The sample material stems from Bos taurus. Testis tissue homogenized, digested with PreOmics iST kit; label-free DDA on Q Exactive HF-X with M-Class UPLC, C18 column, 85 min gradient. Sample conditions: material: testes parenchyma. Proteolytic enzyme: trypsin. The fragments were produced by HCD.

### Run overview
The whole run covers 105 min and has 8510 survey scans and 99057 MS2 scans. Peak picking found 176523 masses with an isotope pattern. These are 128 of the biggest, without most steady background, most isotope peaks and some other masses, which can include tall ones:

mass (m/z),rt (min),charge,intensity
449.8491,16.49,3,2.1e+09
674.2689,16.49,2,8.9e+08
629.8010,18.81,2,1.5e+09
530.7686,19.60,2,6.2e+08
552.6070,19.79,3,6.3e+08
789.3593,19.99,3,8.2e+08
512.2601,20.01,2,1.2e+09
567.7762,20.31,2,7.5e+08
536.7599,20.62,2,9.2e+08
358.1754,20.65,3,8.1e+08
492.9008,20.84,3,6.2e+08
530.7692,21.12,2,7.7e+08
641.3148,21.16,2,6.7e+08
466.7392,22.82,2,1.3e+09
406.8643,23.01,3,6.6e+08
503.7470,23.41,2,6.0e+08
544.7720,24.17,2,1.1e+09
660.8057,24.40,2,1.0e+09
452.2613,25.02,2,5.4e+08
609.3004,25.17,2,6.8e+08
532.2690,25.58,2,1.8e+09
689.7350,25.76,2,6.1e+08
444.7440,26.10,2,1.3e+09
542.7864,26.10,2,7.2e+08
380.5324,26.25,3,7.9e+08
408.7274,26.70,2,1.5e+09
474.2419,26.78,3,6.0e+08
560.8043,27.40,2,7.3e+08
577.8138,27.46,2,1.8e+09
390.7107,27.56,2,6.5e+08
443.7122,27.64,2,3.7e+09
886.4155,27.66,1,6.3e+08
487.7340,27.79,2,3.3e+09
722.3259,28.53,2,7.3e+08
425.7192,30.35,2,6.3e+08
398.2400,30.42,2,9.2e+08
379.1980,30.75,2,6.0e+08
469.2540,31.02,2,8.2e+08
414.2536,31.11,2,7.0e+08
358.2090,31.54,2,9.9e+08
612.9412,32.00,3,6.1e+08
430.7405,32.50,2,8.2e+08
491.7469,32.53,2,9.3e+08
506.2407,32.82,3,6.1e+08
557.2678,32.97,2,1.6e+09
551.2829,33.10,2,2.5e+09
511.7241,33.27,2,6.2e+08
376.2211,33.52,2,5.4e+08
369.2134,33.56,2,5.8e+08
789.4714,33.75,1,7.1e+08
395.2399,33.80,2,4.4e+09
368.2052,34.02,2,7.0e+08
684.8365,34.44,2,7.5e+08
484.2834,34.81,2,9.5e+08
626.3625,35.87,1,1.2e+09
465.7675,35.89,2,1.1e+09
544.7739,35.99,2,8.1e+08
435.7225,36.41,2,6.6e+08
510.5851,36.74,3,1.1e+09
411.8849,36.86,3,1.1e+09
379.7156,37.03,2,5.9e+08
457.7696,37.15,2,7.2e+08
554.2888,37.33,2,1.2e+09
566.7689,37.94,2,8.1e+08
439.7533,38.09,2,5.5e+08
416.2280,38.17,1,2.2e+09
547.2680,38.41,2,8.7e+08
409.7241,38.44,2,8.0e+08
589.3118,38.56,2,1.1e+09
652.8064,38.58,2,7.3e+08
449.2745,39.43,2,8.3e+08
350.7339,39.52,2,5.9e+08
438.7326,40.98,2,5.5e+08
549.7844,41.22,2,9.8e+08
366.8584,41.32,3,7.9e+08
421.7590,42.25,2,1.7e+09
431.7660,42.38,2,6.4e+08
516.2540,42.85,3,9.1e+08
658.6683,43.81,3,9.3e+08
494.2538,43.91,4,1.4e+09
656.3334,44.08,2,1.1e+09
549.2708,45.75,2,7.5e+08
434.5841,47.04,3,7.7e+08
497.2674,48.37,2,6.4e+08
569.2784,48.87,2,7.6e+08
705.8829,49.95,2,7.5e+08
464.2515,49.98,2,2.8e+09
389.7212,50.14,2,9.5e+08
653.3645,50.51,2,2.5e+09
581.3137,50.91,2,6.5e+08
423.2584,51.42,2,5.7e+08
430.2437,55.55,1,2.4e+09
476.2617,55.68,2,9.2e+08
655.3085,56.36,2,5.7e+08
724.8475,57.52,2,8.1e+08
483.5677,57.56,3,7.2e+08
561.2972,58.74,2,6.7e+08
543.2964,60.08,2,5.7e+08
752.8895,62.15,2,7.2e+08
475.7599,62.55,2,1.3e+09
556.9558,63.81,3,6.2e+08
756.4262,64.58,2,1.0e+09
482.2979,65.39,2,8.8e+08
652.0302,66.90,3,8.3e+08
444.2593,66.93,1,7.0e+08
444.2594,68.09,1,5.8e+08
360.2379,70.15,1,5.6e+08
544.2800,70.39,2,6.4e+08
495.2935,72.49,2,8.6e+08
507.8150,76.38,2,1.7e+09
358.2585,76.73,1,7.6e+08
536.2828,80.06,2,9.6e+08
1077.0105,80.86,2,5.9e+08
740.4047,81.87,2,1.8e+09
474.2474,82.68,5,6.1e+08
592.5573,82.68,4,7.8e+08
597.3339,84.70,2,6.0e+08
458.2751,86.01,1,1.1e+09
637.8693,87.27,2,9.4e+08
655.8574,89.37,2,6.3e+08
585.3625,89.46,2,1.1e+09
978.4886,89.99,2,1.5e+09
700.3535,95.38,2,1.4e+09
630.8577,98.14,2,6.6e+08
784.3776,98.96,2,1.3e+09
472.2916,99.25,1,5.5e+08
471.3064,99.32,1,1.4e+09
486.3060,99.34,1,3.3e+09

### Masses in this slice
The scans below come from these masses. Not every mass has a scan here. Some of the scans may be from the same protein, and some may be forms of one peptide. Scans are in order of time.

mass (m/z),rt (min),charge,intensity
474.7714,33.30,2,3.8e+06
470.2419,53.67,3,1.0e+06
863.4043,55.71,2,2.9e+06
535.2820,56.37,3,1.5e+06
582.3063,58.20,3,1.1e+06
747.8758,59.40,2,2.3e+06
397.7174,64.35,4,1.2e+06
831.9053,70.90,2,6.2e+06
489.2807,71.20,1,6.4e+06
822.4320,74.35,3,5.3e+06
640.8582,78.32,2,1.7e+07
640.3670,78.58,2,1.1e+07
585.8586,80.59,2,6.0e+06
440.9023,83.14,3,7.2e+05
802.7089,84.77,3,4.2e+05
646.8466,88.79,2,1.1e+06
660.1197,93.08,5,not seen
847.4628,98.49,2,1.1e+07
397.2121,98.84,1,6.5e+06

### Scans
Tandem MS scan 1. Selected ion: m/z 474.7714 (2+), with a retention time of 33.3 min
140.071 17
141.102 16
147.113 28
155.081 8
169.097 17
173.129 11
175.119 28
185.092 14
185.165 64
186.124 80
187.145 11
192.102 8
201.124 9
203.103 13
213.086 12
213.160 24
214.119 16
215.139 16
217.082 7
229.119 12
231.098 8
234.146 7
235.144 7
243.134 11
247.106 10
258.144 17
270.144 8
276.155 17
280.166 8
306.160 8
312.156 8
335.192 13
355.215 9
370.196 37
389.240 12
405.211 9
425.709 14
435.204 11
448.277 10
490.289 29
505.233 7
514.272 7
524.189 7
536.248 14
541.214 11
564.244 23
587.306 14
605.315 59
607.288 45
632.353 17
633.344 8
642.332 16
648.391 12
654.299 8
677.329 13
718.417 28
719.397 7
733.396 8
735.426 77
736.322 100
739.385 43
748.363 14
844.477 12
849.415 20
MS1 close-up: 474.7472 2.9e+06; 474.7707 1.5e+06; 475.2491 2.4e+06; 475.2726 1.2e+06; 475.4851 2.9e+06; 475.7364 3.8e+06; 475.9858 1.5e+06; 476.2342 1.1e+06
Proposed peptides:
1. NVSTVLTSK (99%)
Labelled peaks: y1 (147.113), a2 (186.124), b2 (214.119), y2 (234.146), y3 (335.192), y4 (448.277), y6 (648.391), y7 (735.426)

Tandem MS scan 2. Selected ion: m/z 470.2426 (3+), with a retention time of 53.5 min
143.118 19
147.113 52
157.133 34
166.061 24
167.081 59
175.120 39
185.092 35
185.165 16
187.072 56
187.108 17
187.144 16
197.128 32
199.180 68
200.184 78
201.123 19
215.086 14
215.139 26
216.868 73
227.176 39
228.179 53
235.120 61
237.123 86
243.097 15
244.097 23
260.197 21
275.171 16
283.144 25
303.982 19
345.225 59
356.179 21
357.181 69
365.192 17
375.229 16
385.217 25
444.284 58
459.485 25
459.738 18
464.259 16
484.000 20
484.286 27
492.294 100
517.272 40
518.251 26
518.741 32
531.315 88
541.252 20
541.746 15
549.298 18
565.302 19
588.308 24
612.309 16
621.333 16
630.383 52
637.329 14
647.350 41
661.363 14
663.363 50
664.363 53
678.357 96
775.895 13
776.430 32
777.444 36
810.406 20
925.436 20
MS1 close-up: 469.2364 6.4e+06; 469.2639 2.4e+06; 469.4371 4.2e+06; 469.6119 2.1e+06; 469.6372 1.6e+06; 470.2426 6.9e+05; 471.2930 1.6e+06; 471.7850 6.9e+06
Proposed peptides:
1. ELLQDYYVTHK (90%)
Labelled peaks: y1 (147.113), a2 (215.139), y3 (385.217), b4 (484.286), y8-H2O++ (518.251), y8-NH3++ (518.741), y5 (647.350), y6 (810.406), b7 (925.436)

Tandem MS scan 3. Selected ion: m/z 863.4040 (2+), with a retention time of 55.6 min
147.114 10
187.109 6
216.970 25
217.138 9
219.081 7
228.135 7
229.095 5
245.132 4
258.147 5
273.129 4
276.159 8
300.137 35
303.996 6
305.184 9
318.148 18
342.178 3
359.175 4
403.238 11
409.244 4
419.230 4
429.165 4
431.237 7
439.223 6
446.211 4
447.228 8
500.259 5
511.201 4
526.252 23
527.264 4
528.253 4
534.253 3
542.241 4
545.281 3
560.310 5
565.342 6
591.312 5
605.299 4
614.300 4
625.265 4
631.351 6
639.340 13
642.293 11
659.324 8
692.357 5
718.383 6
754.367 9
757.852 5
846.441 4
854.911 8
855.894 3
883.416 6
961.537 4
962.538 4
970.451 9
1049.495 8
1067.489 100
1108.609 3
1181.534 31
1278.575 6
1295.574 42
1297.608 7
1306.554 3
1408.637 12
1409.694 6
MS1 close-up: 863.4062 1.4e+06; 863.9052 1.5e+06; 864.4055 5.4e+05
Proposed peptides:
1. VSMINNPSEDISYEK (99%)
Labelled peaks: y1 (147.114), b2 (187.109), internal MI-CO (217.138), internal SM (219.081), internal IN (228.135), internal NN (229.095), internal MI (245.132), y2-H2O (258.147), y2 (276.159), b3-H2O (300.137), b3 (318.148), internal INN (342.178), internal MIN (359.175), a4 (403.238), internal PSED (429.165), b4 (431.237), y3 (439.223), internal SMIN (446.211), y4 (526.252), b5-H2O (527.264), b5-NH3 (528.253), y9++ (534.253), b5 (545.281), y5 (639.340), b6-NH3 (642.293), b6 (659.324), y6 (754.367), parent-NH3++ (854.911), y7 (883.416), y8 (970.451), y9-H2O (1049.495), y9 (1067.489), y10 (1181.534), y11-NH3 (1278.575), y11 (1295.574), y12 (1408.637)

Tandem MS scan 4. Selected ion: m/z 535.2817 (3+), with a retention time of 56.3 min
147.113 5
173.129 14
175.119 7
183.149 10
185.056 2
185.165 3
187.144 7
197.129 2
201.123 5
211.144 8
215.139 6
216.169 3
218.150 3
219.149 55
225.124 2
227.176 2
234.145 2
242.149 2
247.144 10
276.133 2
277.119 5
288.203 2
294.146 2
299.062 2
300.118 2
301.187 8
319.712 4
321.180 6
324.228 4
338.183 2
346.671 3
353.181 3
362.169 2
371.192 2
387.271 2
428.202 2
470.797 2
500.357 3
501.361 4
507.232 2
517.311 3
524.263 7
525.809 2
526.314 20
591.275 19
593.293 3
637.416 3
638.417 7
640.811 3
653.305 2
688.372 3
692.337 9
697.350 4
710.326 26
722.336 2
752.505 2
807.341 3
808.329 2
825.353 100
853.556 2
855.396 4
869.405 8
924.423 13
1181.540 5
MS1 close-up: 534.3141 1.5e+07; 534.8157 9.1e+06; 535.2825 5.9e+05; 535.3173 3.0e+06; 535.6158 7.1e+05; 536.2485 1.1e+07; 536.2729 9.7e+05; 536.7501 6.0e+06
Proposed peptides:
1. LPLVAYNPWM(ox)DLR (35%)
Labelled peaks: y1 (175.119), a2 (183.149), b2 (211.144), y2 (288.203), b3 (324.228), y9++ (591.275), y10++ (640.811), y11++ (697.350), y9 (1181.540)

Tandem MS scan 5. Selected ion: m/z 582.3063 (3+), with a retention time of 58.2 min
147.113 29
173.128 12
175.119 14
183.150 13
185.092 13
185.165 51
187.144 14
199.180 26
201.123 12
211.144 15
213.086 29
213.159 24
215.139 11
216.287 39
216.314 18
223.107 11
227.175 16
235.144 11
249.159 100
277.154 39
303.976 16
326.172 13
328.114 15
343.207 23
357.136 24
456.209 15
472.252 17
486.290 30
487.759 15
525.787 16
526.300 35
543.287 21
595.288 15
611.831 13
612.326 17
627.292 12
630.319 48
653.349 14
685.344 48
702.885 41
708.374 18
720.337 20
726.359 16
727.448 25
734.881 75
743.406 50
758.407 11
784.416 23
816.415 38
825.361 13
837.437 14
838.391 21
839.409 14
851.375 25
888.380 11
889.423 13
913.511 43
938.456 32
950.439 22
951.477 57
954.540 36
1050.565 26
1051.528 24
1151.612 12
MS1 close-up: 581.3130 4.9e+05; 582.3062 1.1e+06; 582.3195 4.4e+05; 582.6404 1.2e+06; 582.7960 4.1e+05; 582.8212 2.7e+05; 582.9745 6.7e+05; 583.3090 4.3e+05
Proposed peptides:
1. IYVM(ox)ATHGILSAEAPR (99%)
Labelled peaks: y1 (175.119), a2 (249.159), b2 (277.154), y3 (343.207), y4 (472.252), y10++ (525.787), y5 (543.287), y12++ (611.831), y6 (630.319), y13-CH4SO++ (653.349), y13++ (685.344), y14-CH4SO++ (702.885), y14-NH3++ (726.359), y14++ (734.881), y7 (743.406), y15-CH4SO++ (784.416), y15++ (816.415), b8 (889.423), y9 (913.511), y10 (1050.565), y11 (1151.612)

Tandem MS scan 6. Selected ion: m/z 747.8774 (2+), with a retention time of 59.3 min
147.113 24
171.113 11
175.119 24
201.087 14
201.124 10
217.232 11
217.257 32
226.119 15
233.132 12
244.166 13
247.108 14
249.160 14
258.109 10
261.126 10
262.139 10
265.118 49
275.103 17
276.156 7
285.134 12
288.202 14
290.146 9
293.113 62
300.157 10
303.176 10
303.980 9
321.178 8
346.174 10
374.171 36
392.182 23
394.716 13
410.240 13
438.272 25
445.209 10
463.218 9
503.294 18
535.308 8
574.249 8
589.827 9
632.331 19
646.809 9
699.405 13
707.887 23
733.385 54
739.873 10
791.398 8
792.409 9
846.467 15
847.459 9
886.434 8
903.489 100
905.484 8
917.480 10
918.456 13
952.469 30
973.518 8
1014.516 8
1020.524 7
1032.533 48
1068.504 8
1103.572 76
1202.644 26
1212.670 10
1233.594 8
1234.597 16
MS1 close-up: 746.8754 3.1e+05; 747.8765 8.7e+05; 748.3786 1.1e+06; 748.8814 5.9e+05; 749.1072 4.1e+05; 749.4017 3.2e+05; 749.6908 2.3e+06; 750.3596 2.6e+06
Proposed peptides:
1. EYVAEGLTESIQR (99%)
Labelled peaks: internal VA (171.113), y1 (175.119), internal AE (201.087), internal SI (201.124), internal AEG (258.109), a2 (265.118), b2-H2O (275.103), b2 (293.113), internal VAE (300.157), y2 (303.176), b3-H2O (374.171), b3 (392.182), b4-H2O (445.209), b4 (463.218), y4 (503.294), b5-H2O (574.249), y5 (632.331), y6 (733.385), y7 (846.467), y8 (903.489), y9-H2O (1014.516), y9 (1032.533), y10 (1103.572), y11 (1202.644)

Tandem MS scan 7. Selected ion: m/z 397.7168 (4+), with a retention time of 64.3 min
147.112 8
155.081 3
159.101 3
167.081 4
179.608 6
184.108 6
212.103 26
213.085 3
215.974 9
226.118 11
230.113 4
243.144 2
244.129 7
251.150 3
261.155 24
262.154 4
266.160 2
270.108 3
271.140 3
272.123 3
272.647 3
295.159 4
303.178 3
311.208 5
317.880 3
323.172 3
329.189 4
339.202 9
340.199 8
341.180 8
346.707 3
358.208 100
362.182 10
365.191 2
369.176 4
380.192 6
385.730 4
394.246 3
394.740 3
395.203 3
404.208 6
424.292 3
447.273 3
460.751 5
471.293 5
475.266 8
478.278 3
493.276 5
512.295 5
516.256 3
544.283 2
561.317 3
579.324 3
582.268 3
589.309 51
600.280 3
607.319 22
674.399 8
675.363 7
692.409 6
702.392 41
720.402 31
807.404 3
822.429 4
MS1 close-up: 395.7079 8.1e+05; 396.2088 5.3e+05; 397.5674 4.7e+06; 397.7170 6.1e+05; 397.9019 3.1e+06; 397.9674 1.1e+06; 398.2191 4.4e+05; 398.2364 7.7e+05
Proposed peptides:
1. LPGALSELSDLHAHK (50%)
Labelled peaks: y1 (147.112), y2-H2O (266.160), y5++ (303.178), a4 (311.208), b4 (339.202), y7-H2O++ (395.203), y7++ (404.208), y8++ (460.751), y7 (807.404)

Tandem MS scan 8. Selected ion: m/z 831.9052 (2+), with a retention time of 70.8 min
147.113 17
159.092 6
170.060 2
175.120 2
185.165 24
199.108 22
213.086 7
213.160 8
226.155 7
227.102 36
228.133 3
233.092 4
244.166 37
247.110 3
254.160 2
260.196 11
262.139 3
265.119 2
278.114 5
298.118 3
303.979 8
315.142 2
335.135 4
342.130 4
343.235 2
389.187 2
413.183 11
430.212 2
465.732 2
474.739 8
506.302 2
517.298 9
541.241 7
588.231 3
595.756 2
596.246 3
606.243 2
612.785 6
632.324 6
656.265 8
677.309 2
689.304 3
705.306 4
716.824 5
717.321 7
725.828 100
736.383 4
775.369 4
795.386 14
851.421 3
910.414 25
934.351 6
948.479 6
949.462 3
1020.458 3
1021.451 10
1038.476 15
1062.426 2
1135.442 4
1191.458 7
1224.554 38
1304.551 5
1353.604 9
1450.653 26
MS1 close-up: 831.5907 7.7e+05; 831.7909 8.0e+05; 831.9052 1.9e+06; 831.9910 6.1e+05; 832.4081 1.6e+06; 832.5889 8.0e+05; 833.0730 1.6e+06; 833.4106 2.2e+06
Proposed peptides:
1. IVPEWQDYDQEIK (99%)
Labelled peaks: y1 (147.113), Imm-W (159.092), a2 (185.165), internal PE-CO (199.108), b2 (213.160), internal PE (227.102), y2 (260.196), y6-H2O++ (389.187), internal PEW (413.183), y4 (517.298), internal PEWQ (541.241), y9++ (612.785), y5 (632.324), internal PEWQD (656.265), y10++ (677.309), y11-H2O++ (716.824), y11-NH3++ (717.321), y11++ (725.828), y12++ (775.369), y6 (795.386), y7 (910.414), y8-H2O (1020.458), y8-NH3 (1021.451), y8 (1038.476), y9 (1224.554), y10 (1353.604), y11 (1450.653)

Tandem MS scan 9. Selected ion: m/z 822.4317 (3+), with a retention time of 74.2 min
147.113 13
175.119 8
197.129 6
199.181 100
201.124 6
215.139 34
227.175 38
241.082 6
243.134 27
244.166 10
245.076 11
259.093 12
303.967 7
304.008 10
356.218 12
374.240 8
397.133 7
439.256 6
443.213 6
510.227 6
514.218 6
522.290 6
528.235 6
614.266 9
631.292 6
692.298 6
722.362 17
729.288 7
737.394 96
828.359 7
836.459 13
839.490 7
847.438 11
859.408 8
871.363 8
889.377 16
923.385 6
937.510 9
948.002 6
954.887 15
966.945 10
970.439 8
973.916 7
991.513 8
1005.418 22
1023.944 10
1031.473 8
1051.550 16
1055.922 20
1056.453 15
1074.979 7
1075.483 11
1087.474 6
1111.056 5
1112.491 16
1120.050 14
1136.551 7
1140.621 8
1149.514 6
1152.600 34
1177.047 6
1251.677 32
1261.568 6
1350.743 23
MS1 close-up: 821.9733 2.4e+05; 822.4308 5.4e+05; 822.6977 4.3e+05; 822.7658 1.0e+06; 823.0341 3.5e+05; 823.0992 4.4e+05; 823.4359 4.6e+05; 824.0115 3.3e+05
Proposed peptides:
1. LIEESSIDEVVVTNTVPHEVQK (99%)
Labelled peaks: y1 (147.113), internal VP (197.129), a2 (199.181), internal SI (201.124), internal IE-CO (215.139), b2 (227.175), internal EE-H2O (241.082), internal IE (243.134), internal DE (245.076), internal EE (259.093), b3 (356.218), y3 (374.240), internal DEVV (443.213), y6 (737.394), y7 (836.459), y15++ (847.438), y8 (937.510), y9 (1051.550), y20-H2O++ (1111.056), y20++ (1120.050), y10 (1152.600), y11 (1251.677), y12 (1350.743)

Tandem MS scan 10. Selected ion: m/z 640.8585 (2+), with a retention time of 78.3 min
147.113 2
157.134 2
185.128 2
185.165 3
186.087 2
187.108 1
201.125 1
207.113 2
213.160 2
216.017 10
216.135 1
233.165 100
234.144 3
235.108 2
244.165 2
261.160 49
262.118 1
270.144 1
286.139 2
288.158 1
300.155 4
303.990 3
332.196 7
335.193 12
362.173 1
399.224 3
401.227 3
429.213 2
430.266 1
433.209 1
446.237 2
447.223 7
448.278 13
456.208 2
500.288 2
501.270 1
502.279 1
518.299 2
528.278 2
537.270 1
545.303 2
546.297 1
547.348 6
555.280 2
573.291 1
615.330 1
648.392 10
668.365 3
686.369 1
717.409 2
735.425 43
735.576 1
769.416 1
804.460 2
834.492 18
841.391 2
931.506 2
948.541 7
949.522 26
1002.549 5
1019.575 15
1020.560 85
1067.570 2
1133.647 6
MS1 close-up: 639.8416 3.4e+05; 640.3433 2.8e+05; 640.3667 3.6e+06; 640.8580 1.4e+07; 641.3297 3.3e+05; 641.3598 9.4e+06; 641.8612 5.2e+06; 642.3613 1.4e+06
Against scan 1, this peptide measures about 332.17 Da heavier. The peaks in common include that scan's y1, y2, y3, y4, y6 and y7. Shifted by that mass: that scan's b2 to 546.297 (b5 here).
Proposed peptides:
1. FLAN(deam)VSTVLTSK (99%)
Labelled peaks: y1 (147.113), internal LA-CO (157.134), internal LA (185.128), internal VL-CO (185.165), internal VS (187.108), internal TV (201.125), internal VL (213.160), y2-H2O (216.135), a2 (233.165), y2 (234.144), b2 (261.160), internal AN(deam)V (286.139), internal LAN(deam) (300.155), b3 (332.196), y3 (335.193), internal LAN(deam)V (399.224), b4-H2O (429.213), y4-H2O (430.266), b4 (447.223), y4 (448.278), a5 (518.299), b5-H2O (528.278), b5 (546.297), y5 (547.348), y6 (648.392), y7-H2O (717.409), y7 (735.425), y8 (834.492), y9-H2O (931.506), y9 (949.522), y10-H2O (1002.549), y10 (1020.560), y11 (1133.647)

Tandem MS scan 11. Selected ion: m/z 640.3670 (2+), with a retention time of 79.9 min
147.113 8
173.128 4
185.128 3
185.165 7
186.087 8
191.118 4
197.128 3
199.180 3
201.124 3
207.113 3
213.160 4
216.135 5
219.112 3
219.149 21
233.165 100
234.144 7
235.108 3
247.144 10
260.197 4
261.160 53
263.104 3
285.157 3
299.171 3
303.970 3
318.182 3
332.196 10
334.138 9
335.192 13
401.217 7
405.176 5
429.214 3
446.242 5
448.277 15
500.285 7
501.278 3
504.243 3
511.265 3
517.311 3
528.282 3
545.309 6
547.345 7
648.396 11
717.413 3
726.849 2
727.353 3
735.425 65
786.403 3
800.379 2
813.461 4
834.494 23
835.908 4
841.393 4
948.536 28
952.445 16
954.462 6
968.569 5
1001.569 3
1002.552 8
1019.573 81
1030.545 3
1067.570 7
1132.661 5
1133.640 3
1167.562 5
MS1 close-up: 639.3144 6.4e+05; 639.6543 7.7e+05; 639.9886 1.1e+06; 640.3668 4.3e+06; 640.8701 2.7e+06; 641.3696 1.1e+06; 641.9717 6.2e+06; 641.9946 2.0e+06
Against scan 10, the neutral mass is about 0.98 Da lighter. The peaks in common include scan 10's y1, y2, y3, y4, y5, y6, y7 and y8. Moved by the same mass: scan 10's b4 to 446.242, b5 to 545.309, y9 to 948.536, y10 to 1019.573, y11 to 1132.661.
Proposed peptides:
1. FLANVSTVLTSK (99%)
Labelled peaks: y1 (147.113), internal TV-CO (173.128), internal LA (185.128), internal VL-CO (185.165), internal AN (186.087), internal TV (201.124), internal VL (213.160), y2-H2O (216.135), a2 (233.165), y2 (234.144), b2 (261.160), internal ANV (285.157), internal LAN (299.171), b3 (332.196), y3 (335.192), b4-NH3 (429.214), b4 (446.242), y4 (448.277), a5 (517.311), b5-NH3 (528.282), b5 (545.309), y5 (547.345), y6 (648.396), y7-H2O (717.413), y7 (735.425), y8 (834.494), y9 (948.536), y10-H2O (1001.569), y10-NH3 (1002.552), y10 (1019.573), y11 (1132.661)

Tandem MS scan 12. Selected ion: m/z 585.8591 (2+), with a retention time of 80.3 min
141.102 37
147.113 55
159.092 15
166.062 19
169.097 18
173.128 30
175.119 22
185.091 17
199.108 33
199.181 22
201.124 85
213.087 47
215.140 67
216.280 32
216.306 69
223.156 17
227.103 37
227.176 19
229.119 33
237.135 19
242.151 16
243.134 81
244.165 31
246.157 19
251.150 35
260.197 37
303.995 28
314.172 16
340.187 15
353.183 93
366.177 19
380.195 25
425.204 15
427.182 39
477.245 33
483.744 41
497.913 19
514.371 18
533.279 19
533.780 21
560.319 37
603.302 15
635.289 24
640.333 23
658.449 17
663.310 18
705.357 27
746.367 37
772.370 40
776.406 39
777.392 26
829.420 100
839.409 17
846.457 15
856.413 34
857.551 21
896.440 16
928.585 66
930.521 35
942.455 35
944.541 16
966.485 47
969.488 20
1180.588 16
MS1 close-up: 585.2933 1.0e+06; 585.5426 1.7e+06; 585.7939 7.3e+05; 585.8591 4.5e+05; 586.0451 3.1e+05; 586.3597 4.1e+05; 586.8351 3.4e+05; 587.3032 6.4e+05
Proposed peptides:
1. LEAAQALLTLK (99%)
Labelled peaks: y1 (147.113), a2 (215.140), b2 (243.134), y2 (260.197), b3 (314.172), y6 (658.449), y8 (857.551), y9 (928.585)

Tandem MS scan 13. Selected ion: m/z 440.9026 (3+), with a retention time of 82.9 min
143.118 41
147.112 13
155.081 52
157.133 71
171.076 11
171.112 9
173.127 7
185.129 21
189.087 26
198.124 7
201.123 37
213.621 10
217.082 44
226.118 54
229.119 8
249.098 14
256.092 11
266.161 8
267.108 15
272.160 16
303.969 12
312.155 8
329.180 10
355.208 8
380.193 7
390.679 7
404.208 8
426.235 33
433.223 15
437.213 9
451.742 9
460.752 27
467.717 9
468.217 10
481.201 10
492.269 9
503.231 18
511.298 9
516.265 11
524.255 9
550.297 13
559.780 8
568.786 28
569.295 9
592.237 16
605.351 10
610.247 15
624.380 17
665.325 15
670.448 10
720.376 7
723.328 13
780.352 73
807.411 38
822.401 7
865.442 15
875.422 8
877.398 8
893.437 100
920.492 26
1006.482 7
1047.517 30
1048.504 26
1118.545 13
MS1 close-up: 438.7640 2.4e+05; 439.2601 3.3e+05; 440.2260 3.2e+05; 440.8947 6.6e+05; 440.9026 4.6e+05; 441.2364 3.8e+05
Proposed peptides:
1. ALSELSDLHAHK (99%)
Labelled peaks: y1 (147.112), a2 (157.133), b2 (185.129), y2-H2O (266.161), b3 (272.160), y3 (355.208), y7++ (404.208), internal DLHA (437.213), y8-H2O++ (451.742), y8++ (460.752), y4 (492.269), y9-H2O++ (516.265), y10-H2O++ (559.780), y10++ (568.786), y5 (605.351), y6 (720.376), y7 (807.411), y8 (920.492)

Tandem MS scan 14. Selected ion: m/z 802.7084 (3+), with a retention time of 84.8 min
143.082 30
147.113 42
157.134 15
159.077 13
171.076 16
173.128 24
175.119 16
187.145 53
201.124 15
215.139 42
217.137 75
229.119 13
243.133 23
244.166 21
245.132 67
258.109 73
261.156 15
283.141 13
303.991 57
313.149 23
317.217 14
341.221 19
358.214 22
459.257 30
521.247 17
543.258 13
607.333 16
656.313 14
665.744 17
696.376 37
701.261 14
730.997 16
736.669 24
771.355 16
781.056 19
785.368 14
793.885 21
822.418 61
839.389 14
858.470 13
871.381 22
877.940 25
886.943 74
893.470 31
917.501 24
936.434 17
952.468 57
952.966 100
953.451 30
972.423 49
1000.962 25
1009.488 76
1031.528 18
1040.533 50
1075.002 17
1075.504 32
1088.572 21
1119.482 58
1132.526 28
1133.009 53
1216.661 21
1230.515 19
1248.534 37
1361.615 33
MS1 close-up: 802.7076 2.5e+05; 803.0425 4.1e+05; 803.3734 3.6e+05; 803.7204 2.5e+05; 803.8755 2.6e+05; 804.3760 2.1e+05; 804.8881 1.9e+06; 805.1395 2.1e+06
Proposed peptides:
1. AADMNMEEEEELRQNLWGLK (90%)
Labelled peaks: b2 (143.082), y1 (147.113), b3 (258.109), y3 (317.217), y13++ (822.418), y7 (858.470), y14-H2O++ (877.940), y14++ (886.943), y15++ (952.468), y15++ 13C (952.966), y16-NH3++ (1000.962), y16++ (1009.488), y17++ (1075.002), y17++ 13C (1075.504), y18++ (1132.526)

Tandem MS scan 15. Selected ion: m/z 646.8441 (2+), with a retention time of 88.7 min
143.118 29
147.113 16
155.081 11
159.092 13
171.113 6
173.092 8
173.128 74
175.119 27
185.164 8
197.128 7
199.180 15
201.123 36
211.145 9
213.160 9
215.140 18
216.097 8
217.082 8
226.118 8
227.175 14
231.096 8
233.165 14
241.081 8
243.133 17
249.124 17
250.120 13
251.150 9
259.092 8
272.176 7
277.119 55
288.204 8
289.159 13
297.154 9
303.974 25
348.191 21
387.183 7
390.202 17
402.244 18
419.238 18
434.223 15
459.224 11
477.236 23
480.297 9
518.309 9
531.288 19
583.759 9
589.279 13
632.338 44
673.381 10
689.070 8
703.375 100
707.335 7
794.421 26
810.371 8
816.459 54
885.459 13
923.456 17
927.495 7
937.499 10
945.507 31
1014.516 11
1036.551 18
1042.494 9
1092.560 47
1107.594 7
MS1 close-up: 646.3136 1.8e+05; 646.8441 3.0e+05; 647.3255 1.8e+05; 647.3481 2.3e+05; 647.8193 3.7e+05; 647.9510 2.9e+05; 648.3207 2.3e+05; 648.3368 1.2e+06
Proposed peptides:
1. SIFEIATELNR (99%)
Labelled peaks: internal AT-H2O (155.081), internal AT (173.092), a2 (173.128), y1 (175.119), b2 (201.123), internal EI-CO (215.140), internal TE (231.096), internal EI (243.133), internal FE-CO (249.124), internal FE (277.119), y2 (289.159), b3 (348.191), internal IFE (390.202), y3 (402.244), b4-H2O (459.224), b4 (477.236), y4 (531.288), y5 (632.338), y6 (703.375), y7 (816.459), y8-H2O (927.495), y8 (945.507), y9 (1092.560)

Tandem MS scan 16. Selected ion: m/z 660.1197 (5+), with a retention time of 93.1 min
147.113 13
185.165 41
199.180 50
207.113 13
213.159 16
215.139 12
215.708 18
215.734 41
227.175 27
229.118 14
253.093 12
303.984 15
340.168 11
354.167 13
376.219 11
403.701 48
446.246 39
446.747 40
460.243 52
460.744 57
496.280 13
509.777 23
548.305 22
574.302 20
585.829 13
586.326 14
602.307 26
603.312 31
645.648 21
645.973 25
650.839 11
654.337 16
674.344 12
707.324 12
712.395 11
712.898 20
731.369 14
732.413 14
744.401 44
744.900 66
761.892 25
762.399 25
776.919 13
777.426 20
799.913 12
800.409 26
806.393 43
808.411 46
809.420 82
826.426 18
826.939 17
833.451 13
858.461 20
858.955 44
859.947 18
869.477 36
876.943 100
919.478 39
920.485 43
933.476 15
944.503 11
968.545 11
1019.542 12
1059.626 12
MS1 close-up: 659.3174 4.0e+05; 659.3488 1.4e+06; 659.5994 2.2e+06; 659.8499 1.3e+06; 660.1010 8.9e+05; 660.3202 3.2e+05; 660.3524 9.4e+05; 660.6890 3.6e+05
Proposed peptides:
1. AYAANSHQEQM(ox)LAQYIESFTQGSIEAHKK (60%)
Labelled peaks: y1 (147.113), a2 (207.113), b13-H2O++ (707.324), y13++ (731.369), y8 (869.477), y16++ (933.476)
Likely also present: VIHDHFGIVEGLM(ox)TTVHAITATQK (4+), giving b2 (213.159), y3 (376.219), y5 (548.305), b5 (602.307), b7 (806.393), b8 (919.478)

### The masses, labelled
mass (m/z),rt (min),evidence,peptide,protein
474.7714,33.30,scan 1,NVSTVLTSK,HBA (or a close relative)
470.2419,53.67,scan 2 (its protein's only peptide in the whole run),ELLQDYYVTHK,ZHX3 (rests on one peptide)
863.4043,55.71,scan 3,VSMINNPSEDISYEK,UGGT1
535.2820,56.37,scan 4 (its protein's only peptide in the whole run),LPLVAYNPWM(ox)DLR (only a guess),"IDS, if the peptide is right (rests on one peptide)"
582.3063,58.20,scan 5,IYVM(ox)ATHGILSAEAPR,PRPSAP1
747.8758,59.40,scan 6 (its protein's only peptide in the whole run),EYVAEGLTESIQR,CD53 (rests on one peptide)
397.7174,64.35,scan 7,LPGALSELSDLHAHK (only a guess),"HBA (or a close relative), if the peptide is right"
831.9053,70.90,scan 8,IVPEWQDYDQEIK,UGGT1
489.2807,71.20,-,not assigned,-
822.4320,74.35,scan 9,LIEESSIDEVVVTNTVPHEVQK,PRPSAP1
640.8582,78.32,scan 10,FLAN(deam)VSTVLTSK,HBA (or a close relative)
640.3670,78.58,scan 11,FLANVSTVLTSK,HBA (or a close relative)
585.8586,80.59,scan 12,LEAAQALLTLK,Uncharacterized protein MGC140080 (Q1LZH4)
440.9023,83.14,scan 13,ALSELSDLHAHK,HBA (or a close relative)
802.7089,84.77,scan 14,AADMNMEEEEELRQNLWGLK,EIF2B5
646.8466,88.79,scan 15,SIFEIATELNR,DBT
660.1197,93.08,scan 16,AYAANSHQEQM(ox)LAQYIESFTQGSIEAHKK (uncertain),"DPP3, if the peptide is right"
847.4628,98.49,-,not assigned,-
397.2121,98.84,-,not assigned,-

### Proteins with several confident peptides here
- Scans 1, 10, 11 and 13: 3 peptides of Hemoglobin subunit alpha (HBA, P01966). These scans cover residues 80-91 and 129-140 of its 142 residues. Scan 7 may belong here too.
- Scans 3 and 8: 2 peptides of UDP-glucose ceramide glucosyltransferase-like 1 (UGGT1, A0AAA9TE87). These scans cover residues 793-807 and 1520-1532 of its 1567 residues.
- Scans 5 and 9: 2 peptides of Phosphoribosyl pyrophosphate synthase-associated protein 1 (PRPSAP1, Q08DW2). These scans cover residues 280-317 of its 356 residues.